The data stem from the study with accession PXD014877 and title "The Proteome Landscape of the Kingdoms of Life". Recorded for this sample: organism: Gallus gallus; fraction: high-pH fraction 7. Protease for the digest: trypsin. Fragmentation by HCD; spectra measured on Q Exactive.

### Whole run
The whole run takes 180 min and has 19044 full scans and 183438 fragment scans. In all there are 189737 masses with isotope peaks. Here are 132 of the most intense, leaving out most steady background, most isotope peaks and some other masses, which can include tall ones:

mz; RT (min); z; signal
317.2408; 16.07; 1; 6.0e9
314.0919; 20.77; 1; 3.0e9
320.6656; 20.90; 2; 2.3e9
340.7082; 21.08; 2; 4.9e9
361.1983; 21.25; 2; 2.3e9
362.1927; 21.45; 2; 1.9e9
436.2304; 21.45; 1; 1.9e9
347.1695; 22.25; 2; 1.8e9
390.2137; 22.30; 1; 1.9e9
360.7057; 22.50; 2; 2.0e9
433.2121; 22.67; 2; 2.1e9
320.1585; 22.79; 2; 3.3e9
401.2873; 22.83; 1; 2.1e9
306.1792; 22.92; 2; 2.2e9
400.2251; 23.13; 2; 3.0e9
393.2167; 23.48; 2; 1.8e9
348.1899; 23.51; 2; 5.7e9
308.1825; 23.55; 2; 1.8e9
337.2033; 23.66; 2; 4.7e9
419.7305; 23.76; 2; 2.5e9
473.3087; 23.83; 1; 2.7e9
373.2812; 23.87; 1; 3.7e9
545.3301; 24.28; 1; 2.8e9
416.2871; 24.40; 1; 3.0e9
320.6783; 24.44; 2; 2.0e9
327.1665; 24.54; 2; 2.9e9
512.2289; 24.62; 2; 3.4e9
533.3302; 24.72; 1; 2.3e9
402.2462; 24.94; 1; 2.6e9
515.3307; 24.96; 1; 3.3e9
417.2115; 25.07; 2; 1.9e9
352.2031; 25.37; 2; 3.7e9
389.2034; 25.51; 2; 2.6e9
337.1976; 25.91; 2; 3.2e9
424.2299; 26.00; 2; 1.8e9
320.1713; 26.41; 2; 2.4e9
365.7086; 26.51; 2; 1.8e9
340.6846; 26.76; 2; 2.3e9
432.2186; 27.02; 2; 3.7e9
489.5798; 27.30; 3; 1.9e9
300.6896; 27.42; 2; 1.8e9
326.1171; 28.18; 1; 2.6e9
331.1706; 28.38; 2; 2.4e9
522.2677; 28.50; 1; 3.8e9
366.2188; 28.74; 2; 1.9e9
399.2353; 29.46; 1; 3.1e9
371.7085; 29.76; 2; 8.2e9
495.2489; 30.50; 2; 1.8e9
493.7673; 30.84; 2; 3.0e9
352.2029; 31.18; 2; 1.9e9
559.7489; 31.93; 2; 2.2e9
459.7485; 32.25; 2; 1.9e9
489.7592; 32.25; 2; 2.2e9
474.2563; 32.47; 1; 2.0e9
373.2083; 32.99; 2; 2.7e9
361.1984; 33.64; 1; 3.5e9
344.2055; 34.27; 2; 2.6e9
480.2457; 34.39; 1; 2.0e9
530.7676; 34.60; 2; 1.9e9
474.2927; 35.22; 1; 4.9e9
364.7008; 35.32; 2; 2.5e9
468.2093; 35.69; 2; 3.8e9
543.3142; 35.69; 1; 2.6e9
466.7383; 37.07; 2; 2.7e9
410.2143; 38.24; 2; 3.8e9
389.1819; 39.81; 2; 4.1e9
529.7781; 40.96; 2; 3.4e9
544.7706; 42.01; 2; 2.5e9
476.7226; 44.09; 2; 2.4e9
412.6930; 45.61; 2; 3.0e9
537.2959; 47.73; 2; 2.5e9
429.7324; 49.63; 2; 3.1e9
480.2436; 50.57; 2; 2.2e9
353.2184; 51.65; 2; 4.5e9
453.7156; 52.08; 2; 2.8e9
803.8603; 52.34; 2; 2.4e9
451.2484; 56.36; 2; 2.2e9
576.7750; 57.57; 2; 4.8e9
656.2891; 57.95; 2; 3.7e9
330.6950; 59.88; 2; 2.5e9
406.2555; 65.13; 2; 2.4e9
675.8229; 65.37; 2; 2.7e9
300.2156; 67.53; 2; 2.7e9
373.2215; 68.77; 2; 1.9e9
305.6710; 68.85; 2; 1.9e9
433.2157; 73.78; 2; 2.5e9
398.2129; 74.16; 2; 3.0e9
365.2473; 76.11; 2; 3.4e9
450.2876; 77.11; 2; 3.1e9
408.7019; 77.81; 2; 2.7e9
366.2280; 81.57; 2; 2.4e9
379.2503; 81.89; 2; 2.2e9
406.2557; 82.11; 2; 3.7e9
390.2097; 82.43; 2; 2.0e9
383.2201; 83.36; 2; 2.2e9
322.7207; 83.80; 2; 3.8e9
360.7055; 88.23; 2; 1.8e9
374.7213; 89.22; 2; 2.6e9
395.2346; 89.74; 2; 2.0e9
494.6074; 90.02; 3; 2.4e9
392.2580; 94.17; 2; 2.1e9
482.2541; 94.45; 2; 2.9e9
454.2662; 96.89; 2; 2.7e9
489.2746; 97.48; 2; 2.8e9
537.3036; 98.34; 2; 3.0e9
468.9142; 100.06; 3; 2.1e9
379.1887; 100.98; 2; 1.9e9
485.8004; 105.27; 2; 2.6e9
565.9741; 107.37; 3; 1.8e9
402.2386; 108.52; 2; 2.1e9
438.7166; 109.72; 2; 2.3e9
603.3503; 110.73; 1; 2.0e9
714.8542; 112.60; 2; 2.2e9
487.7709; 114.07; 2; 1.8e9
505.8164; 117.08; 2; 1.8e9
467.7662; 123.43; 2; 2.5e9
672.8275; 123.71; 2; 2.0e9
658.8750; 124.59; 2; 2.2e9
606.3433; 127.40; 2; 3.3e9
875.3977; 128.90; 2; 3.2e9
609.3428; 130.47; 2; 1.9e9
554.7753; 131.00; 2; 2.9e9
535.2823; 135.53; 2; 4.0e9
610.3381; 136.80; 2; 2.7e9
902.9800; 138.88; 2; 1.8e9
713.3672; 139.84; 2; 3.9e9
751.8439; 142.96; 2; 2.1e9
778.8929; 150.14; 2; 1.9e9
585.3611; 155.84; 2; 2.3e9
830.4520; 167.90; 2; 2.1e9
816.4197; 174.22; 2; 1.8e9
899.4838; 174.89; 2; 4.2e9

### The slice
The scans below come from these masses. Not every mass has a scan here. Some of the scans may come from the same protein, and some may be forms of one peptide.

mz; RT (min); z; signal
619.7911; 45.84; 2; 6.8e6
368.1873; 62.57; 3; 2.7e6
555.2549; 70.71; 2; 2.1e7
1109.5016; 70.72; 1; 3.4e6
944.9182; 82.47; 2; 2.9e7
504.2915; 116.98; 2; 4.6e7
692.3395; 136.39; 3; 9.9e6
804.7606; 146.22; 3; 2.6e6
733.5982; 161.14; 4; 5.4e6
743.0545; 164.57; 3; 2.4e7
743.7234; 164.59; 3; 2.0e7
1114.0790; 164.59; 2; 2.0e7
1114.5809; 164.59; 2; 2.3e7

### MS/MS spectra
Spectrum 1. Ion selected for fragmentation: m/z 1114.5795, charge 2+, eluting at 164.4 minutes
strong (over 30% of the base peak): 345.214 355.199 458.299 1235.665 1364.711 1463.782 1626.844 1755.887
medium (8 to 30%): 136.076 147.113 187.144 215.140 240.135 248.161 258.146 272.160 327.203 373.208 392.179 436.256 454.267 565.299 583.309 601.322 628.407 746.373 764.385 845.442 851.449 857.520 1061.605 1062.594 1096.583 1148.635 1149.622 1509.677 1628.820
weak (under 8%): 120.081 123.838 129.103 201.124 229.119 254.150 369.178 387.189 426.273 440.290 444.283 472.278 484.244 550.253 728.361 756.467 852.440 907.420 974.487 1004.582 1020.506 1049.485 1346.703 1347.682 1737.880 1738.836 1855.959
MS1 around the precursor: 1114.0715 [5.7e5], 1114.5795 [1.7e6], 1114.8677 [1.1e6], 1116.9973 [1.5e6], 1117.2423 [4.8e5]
Matched peaks: {"y1 +K": 147.113, "y2 +T": 248.161, "y3 +P": 345.214, "y4 +L": 458.299, "y6 +GI": 628.407, "y7 +Q": 756.467, "y8 +T": 857.520, "y9 +F": 1004.582, "y10 +G": 1061.605, "y11 +S": 1148.635, "y12 +S": 1235.665, "y13 +E": 1364.711, "y14 +V": 1463.782, "y15 +Y": 1626.844, "y16 +E": 1755.887, "b2 +TL": 215.140, "b3 +G": 272.160, "b4 +T": 373.208, "b5 +V": 472.278, "b6 +E": 601.322, "b7 +Y": 764.385, "y1-H2O": 129.103, "y3-H2O": 327.203, "y4-H2O": 440.290, "y13-H2O": 1346.703, "y13-NH3": 1347.682, "y16-H2O": 1737.880, "b3-H2O": 254.150, "b4-H2O": 355.199, "b5-H2O": 454.267, "b6-H2O": 583.309, "b7-H2O": 746.373, "b8-H2O": 845.442, "b9-H2O": 974.487, "a2": 187.144, "a5": 444.283, "internal TV": 201.124, "internal VE": 229.119, "internal GTV-H2O": 240.135, "internal GTV": 258.146, "internal GTVE": 387.189, "Imm-F": 120.081, "Imm-Y": 136.076}
Ranking:
1. TLGTVEYVESSGFTQGILPTK with an M+1 precursor (99%)

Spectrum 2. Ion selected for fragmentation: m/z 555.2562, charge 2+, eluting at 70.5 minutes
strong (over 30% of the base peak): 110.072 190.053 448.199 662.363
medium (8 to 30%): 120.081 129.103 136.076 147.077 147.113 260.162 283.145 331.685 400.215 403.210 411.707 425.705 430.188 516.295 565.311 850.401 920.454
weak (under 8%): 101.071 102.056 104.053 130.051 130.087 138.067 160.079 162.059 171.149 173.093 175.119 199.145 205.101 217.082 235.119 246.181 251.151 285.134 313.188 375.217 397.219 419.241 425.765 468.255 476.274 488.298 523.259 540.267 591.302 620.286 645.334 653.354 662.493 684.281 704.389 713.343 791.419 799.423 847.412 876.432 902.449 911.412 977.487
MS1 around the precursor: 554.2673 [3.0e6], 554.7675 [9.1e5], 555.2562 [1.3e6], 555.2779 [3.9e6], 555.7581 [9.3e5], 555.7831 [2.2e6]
Matched peaks: {"y1 +K": 147.113, "y2 +V": 246.181, "y3 +E": 375.217, "y4 +T": 476.274, "y5 +D": 591.302, "y6 +L": 704.389, "y7 +S": 791.419, "y8 +E": 920.454, "b1 +[+42.0106]-M[+15.9949]": 190.053, "y1-H2O": 129.103, "y1-NH3": 130.087, "y8-H2O": 902.449, "a1": 162.059, "precursor-CH4SO(2+)": 523.259, "Imm-E": 102.056, "Imm-M": 104.053}
Ranking:
1. [+42.0106]-M[+15.9949]ESLDTEVK (90%)

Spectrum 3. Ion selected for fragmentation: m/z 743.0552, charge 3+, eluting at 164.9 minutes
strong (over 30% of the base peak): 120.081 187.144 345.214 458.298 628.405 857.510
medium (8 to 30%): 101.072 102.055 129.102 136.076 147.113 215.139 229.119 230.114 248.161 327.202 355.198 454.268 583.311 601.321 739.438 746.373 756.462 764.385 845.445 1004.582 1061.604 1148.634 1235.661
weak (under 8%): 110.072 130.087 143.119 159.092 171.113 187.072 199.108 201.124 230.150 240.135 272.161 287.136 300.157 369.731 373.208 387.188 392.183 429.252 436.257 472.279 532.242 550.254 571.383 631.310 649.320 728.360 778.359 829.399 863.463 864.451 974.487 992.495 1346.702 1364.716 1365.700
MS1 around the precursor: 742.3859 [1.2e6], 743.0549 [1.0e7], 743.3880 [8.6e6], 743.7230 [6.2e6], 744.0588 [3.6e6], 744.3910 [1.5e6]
Matched peaks: {"y1 +K": 147.113, "y2 +T": 248.161, "y3 +P": 345.214, "y4 +L": 458.298, "y5 +I": 571.383, "y6 +G": 628.405, "y7 +Q": 756.462, "y8 +T": 857.510, "y9 +F": 1004.582, "y10 +G": 1061.604, "y11 +S": 1148.634, "y12 +S": 1235.661, "y13 +E": 1364.716, "b2 +TL": 215.139, "b3 +G": 272.161, "b4 +T": 373.208, "b5 +V": 472.279, "b6 +E": 601.321, "b7 +Y": 764.385, "b9 +VE": 992.495, "y1-H2O": 129.102, "y1-NH3": 130.087, "y2-H2O": 230.150, "y3-H2O": 327.202, "y7-NH3": 739.438, "y7-H2O(2+)": 369.731, "y13-H2O": 1346.702, "b4-H2O": 355.198, "b5-H2O": 454.268, "b6-H2O": 583.311, "b7-H2O": 746.373, "b8-H2O": 845.445, "b9-H2O": 974.487, "a2": 187.144, "internal LG-CO": 143.119, "internal LG": 171.113, "internal PT": 199.108, "internal TV": 201.124, "internal VE": 229.119, "internal TQ": 230.114, "internal TQG": 287.136, "internal GTVE": 387.188, "internal VEY": 392.183, "Imm-Q": 101.072, "Imm-E": 102.055, "Imm-F": 120.081, "Imm-Y": 136.076}
Ranking:
1. TLGTVEYVESSGFTQGILPTK (99%)

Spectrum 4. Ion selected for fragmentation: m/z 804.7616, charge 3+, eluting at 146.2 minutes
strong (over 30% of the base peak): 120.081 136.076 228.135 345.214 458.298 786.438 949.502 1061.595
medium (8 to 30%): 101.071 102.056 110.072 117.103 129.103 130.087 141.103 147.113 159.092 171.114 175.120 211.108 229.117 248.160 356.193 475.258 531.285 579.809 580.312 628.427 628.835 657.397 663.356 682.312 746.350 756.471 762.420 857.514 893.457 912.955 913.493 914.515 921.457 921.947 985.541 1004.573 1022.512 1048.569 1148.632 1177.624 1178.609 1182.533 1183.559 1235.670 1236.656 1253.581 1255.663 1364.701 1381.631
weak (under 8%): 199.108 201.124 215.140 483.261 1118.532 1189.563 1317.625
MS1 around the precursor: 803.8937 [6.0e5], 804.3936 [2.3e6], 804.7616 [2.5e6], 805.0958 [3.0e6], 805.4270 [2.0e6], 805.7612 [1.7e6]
Compared with scan 3, this peptide measures about 185.12 Da heavier. Recurring here: scan 3's y4, y7, y8, y9, y10, y11, y12 and y13. Shifted by that mass: scan 3's b5 to 657.397 (b6 here), b6 to 786.438 (b7 here), b7 to 949.502 (b8 here), b9 to 1177.624 (b10 here).
Matched peaks: {"y1 +K": 147.113, "y2 +T": 248.160, "y3 +P": 345.214, "y4 +L": 458.298, "y7 +QGI": 756.471, "y8 +T": 857.514, "y9 +F": 1004.573, "y10 +G": 1061.595, "y11 +S": 1148.632, "y12 +S": 1235.670, "y13 +E": 1364.701, "b6": 657.397, "b7 +E": 786.438, "b8 +Y": 949.502, "b8(2+)": 475.258, "b9 +V": 1048.569, "b10 +E": 1177.624, "b17(2+)": 921.457, "y1-H2O": 129.103, "y1-NH3": 130.087, "b10-H2O(2+)": 580.312, "internal LG": 171.114, "internal PT": 199.108, "internal TV": 201.124, "internal VE-H2O": 211.108, "internal TL": 215.140, "internal VE": 229.117, "Imm-Q": 101.071, "Imm-E": 102.056, "Imm-F": 120.081, "Imm-Y": 136.076}
Ranking:
1. K[+57.0215]TLGTVEYVESSGFTQGILPTK (55%)
2. [+57.0215]-KTLGTVEYVESSGFTQGILPTK (10%)

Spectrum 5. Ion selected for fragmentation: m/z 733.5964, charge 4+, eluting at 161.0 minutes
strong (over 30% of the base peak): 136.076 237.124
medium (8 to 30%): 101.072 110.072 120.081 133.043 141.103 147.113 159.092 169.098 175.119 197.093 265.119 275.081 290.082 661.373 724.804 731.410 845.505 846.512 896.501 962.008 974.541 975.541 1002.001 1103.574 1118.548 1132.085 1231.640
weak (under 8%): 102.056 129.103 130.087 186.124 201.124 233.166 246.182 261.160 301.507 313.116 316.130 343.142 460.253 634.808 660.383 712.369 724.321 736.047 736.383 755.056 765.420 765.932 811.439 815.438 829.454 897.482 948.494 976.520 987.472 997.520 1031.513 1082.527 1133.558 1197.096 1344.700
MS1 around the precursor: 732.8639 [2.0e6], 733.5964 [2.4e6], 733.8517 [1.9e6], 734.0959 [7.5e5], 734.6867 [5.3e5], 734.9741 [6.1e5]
Matched peaks: {"y1 +K": 147.113, "y2 +V": 246.182, "y7": 829.454, "y9 +SD": 1031.513, "y10 +S": 1118.548, "y11 +I": 1231.640, "y12 +L": 1344.700, "y20(2+)": 1103.574, "y20(3+)": 736.047, "b2 +TY": 265.119, "y1-H2O": 129.103, "y1-NH3": 130.087, "y7-H2O": 811.439, "a2": 237.124, "Imm-E": 102.056, "Imm-H": 110.072, "Imm-F": 120.081, "Imm-C(cam)": 133.043, "Imm-Y": 136.076, "y20(3+) M+1": 736.383}
Ranking:
1. TYDGC[+57.0215]EGPDAMYVKLISSDGHEFIVK (90%)

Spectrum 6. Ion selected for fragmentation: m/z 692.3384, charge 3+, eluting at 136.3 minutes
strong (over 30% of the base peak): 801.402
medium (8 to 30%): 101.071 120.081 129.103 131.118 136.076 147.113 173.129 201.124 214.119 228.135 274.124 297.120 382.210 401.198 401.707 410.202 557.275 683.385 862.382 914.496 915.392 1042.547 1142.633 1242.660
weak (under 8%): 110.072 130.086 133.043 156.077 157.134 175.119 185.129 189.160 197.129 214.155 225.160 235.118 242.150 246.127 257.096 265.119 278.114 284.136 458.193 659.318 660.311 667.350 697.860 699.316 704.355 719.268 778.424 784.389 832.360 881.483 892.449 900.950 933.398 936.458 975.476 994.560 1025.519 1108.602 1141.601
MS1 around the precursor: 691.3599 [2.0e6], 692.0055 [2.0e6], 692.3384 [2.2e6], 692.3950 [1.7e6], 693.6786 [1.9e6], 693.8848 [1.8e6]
Matched peaks: {"y1 +R": 175.119, "y5": 557.275, "y6 +F": 704.355, "y7 +P": 801.402, "y7(2+)": 401.198, "y8 +L": 914.496, "y9 +Q": 1042.547, "y10 +V": 1141.601, "y11 +T": 1242.660, "y17(2+)": 900.950, "b2 +IC[+57.0215]": 274.124, "b7": 719.268, "b8 +L": 832.360, "b9 +T": 933.398, "y7-NH3": 784.389, "y9-NH3": 1025.519, "y17-NH3(2+)": 892.449, "b9-H2O": 915.392, "a2": 246.127, "internal TV-CO": 173.129, "internal TV": 201.124, "internal QL-CO": 214.155, "internal VQ": 228.135, "internal QL": 242.150, "Imm-Q": 101.071, "Imm-H": 110.072, "Imm-F": 120.081, "Imm-C(cam)": 133.043}
Ranking:
1. IC[+57.0215]SEGDGLTVQLPFGSHTR with an M+1 precursor (99%)

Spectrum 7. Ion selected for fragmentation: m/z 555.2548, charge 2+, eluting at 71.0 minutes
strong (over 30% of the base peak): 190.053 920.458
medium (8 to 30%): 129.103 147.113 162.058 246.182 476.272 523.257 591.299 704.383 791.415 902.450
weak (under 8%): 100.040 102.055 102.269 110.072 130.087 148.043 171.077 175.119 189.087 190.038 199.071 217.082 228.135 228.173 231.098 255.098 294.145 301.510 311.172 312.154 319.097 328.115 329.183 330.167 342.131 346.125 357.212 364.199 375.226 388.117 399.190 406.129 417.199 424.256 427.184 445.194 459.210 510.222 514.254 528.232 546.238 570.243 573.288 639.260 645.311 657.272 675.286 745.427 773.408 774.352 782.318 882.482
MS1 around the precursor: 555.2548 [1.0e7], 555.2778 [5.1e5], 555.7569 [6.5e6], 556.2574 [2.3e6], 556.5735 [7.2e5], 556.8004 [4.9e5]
The same precursor as scan 2. Recurring here: scan 2's y1, y2, y3, y4, y5, y6, y7 and y8.
Matched peaks: {"y1 +K": 147.113, "y2 +V": 246.182, "y3 +E": 375.226, "y4 +T": 476.272, "y5 +D": 591.299, "y6 +L": 704.383, "y7 +S": 791.415, "y8 +E": 920.458, "b1 +[+42.0106]-M[+15.9949]": 190.053, "b2 +E": 319.097, "b3 +S": 406.129, "y1-H2O": 129.103, "y1-NH3": 130.087, "y2-H2O": 228.173, "y3-H2O": 357.212, "y5-H2O": 573.288, "y7-H2O": 773.408, "y8-H2O": 902.450, "b2-CH4SO": 255.098, "b3-CH4SO": 342.131, "b3-H2O": 388.117, "b5-CH4SO": 570.243, "a1": 162.058, "precursor-CH4SO(2+)": 523.257, "internal ES-CO": 189.087, "internal ES-H2O": 199.071, "internal ES": 217.082, "internal TE": 231.098, "internal ESL-H2O": 312.154, "internal DTE-H2O": 328.115, "internal ESL": 330.167, "internal DTE": 346.125, "internal SLDT": 417.199, "internal ESLD": 445.194, "internal LDTE": 459.210, "Imm-E": 102.055}
Ranking:
1. [+42.0106]-M[+15.9949]ESLDTEVK (99%)

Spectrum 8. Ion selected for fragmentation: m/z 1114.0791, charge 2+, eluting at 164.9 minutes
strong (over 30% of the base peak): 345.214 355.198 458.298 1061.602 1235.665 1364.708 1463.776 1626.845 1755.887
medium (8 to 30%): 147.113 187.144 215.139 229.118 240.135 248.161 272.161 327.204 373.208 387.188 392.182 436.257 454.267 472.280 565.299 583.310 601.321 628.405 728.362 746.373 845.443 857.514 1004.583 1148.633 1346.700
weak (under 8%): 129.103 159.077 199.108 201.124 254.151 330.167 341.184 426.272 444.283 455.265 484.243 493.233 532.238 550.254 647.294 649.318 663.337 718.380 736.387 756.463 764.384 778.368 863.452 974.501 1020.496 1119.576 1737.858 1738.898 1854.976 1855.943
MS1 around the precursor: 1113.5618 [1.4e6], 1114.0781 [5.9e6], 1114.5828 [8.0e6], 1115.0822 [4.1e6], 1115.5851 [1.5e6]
Same neutral mass as scan 3, at another charge and at about the same time. The peaks in common include scan 3's y6, y7, y8, y9, y10, y11, y12 and y13.
Matched peaks: {"y1 +K": 147.113, "y2 +T": 248.161, "y3 +P": 345.214, "y4 +L": 458.298, "y6 +GI": 628.405, "y7 +Q": 756.463, "y8 +T": 857.514, "y9 +F": 1004.583, "y10 +G": 1061.602, "y11 +S": 1148.633, "y12 +S": 1235.665, "y13 +E": 1364.708, "y14 +V": 1463.776, "y15 +Y": 1626.845, "y16 +E": 1755.887, "b2 +TL": 215.139, "b3 +G": 272.161, "b4 +T": 373.208, "b5 +V": 472.280, "b6 +E": 601.321, "b7 +Y": 764.384, "b8 +V": 863.452, "y1-H2O": 129.103, "y3-H2O": 327.204, "y13-H2O": 1346.700, "y16-H2O": 1737.858, "b3-H2O": 254.151, "b4-H2O": 355.198, "b5-H2O": 454.267, "b6-H2O": 583.310, "b7-H2O": 746.373, "b8-H2O": 845.443, "a2": 187.144, "a5": 444.283, "a7": 736.387, "internal GT": 159.077, "internal PT": 199.108, "internal TV": 201.124, "internal VE": 229.118, "internal TVE": 330.167, "internal GTVE": 387.188, "internal VEY": 392.182, "internal TVEY": 493.233}
Ranking:
1. TLGTVEYVESSGFTQGILPTK (99%)

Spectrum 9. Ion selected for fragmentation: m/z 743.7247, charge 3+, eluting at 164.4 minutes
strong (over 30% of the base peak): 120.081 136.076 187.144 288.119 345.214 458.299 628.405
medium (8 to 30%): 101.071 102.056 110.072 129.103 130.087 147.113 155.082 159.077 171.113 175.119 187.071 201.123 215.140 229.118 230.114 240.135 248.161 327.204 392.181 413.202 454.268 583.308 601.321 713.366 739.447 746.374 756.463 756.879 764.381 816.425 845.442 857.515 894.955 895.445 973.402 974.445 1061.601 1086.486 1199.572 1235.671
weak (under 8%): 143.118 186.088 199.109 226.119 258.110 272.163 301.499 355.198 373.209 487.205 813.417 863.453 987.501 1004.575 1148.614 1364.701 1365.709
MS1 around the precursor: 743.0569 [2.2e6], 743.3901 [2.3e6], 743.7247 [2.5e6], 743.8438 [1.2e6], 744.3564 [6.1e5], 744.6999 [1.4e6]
Matched peaks: {"y1 +K": 147.113, "y2 +T": 248.161, "y3 +P": 345.214, "y4 +L": 458.299, "y6 +GI": 628.405, "y7 +Q": 756.463, "y8 +T": 857.515, "y9 +F": 1004.575, "y10 +G": 1061.601, "y12 +SS": 1235.671, "y13 +E": 1364.701, "b2 +TL": 215.140, "b3 +G": 272.163, "b4 +T": 373.209, "b6 +VE": 601.321, "b7 +Y": 764.381, "b8 +V": 863.453, "y1-H2O": 129.103, "y1-NH3": 130.087, "y3-H2O": 327.204, "b4-H2O": 355.198, "b5-H2O": 454.268, "b6-H2O": 583.308, "b7-H2O": 746.374, "b8-H2O": 845.442, "a2": 187.144, "internal LG-CO": 143.118, "internal GT": 159.077, "internal LG": 171.113, "internal QG": 186.088, "internal PT": 199.109, "internal TV": 201.123, "internal VE": 229.118, "internal TQ": 230.114, "internal VEY": 392.181, "Imm-Q": 101.071, "Imm-E": 102.056, "Imm-F": 120.081, "Imm-Y": 136.076, "y13 M+1": 1365.709}
Ranking:
1. TLGTVEYVESSGFTQGILPTK with an M+2 precursor (99%)

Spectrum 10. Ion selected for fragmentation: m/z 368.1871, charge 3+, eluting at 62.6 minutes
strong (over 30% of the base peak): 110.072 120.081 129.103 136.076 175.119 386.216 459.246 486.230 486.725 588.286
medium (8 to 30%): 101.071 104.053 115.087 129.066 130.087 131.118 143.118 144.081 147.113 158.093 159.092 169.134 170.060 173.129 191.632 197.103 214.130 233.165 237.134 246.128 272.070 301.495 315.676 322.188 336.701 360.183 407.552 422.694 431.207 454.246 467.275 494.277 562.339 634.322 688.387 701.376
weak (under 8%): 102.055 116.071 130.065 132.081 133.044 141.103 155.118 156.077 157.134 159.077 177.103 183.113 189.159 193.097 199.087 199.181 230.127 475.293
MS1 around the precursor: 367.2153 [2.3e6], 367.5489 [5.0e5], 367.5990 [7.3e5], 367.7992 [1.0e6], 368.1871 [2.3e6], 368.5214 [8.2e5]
Matched peaks: {"y1 +R": 175.119, "y2 +F": 322.188, "y3 +H": 459.246, "y3(2+)": 230.127, "y4 +E": 588.286, "y5 +L": 701.376, "y6(2+) +C[+57.0215]": 431.207, "y1-NH3": 158.093, "y6-NH3(2+)": 422.694, "y7-H2O(2+)": 486.230, "y7-NH3(2+)": 486.725, "Imm-Q": 101.071, "Imm-E": 102.055, "Imm-H": 110.072, "Imm-F": 120.081, "Imm-C(cam)": 133.044}
Ranking:
1. IQC[+57.0215]LEHFR (99%)

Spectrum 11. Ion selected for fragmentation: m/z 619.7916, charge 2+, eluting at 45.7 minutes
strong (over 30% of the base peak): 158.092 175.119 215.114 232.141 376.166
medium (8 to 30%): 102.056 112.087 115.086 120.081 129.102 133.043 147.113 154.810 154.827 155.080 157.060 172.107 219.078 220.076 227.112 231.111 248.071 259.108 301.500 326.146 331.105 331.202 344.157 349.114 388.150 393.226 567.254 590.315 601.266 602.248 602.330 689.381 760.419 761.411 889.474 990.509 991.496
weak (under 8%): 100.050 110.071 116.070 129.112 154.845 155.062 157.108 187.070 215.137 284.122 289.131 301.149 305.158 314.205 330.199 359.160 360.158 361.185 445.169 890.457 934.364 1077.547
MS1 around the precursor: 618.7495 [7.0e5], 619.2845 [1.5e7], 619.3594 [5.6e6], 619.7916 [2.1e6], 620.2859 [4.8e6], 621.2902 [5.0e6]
Matched peaks: {"y1 +K": 147.113, "y6": 590.315, "y7 +V": 689.381, "y8 +A": 760.419, "y9 +E": 889.474, "y10 +T": 990.509, "y11 +S": 1077.547, "b2 +C[+57.0215]S": 248.071, "b3 +T": 349.114, "y1-H2O": 129.102, "b3-H2O": 331.105, "a1": 133.043, "a2": 220.076, "Imm-E": 102.056}
Ranking:
1. C[+57.0215]STEAVGSEGIK with an M+1 precursor (99%)

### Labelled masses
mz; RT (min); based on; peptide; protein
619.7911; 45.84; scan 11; C[+57.0215]STEAVGSEGIK with an M+1 precursor; INPP5B
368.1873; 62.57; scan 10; IQC[+57.0215]LEHFR; Uncharacterized protein (A0A8V1A7W5)
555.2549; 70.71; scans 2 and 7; [+42.0106]-M[+15.9949]ESLDTEVK; Uncharacterized protein (A0A8V1A7W5)
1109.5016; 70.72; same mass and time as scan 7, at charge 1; [+42.0106]-M[+15.9949]ESLDTEVK; Uncharacterized protein (A0A8V1A7W5)
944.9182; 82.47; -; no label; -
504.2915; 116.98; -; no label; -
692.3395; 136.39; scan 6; IC[+57.0215]SEGDGLTVQLPFGSHTR with an M+1 precursor; INPP5B
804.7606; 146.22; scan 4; K[+57.0215]TLGTVEYVESSGFTQGILPTK (uncertain); Uncharacterized protein (A0A8V1A7W5), if the peptide is right
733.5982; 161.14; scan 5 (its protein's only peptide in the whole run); TYDGC[+57.0215]EGPDAMYVKLISSDGHEFIVK; Elocl1 (rests on one peptide)
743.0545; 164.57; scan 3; TLGTVEYVESSGFTQGILPTK; Uncharacterized protein (A0A8V1A7W5)
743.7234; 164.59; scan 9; TLGTVEYVESSGFTQGILPTK with an M+2 precursor; Uncharacterized protein (A0A8V1A7W5)
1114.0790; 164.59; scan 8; TLGTVEYVESSGFTQGILPTK; Uncharacterized protein (A0A8V1A7W5)
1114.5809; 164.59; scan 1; TLGTVEYVESSGFTQGILPTK with an M+1 precursor; Uncharacterized protein (A0A8V1A7W5)

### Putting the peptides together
- Scans 1, 2, 3, 7, 8, 9 and 10: 3 peptides of Uncharacterized protein (LOC424740, A0A8V1A7W5). These scans cover residues 1-9, 13-33 and 183-190 of its 302 residues. Scan 4 may belong here too.
- Scans 6 and 11: 2 peptides of phosphoinositide 5-phosphatase (INPP5B, A0A8V0YD39). These scans cover residues 293-311 and 320-331 of its 1061 residues.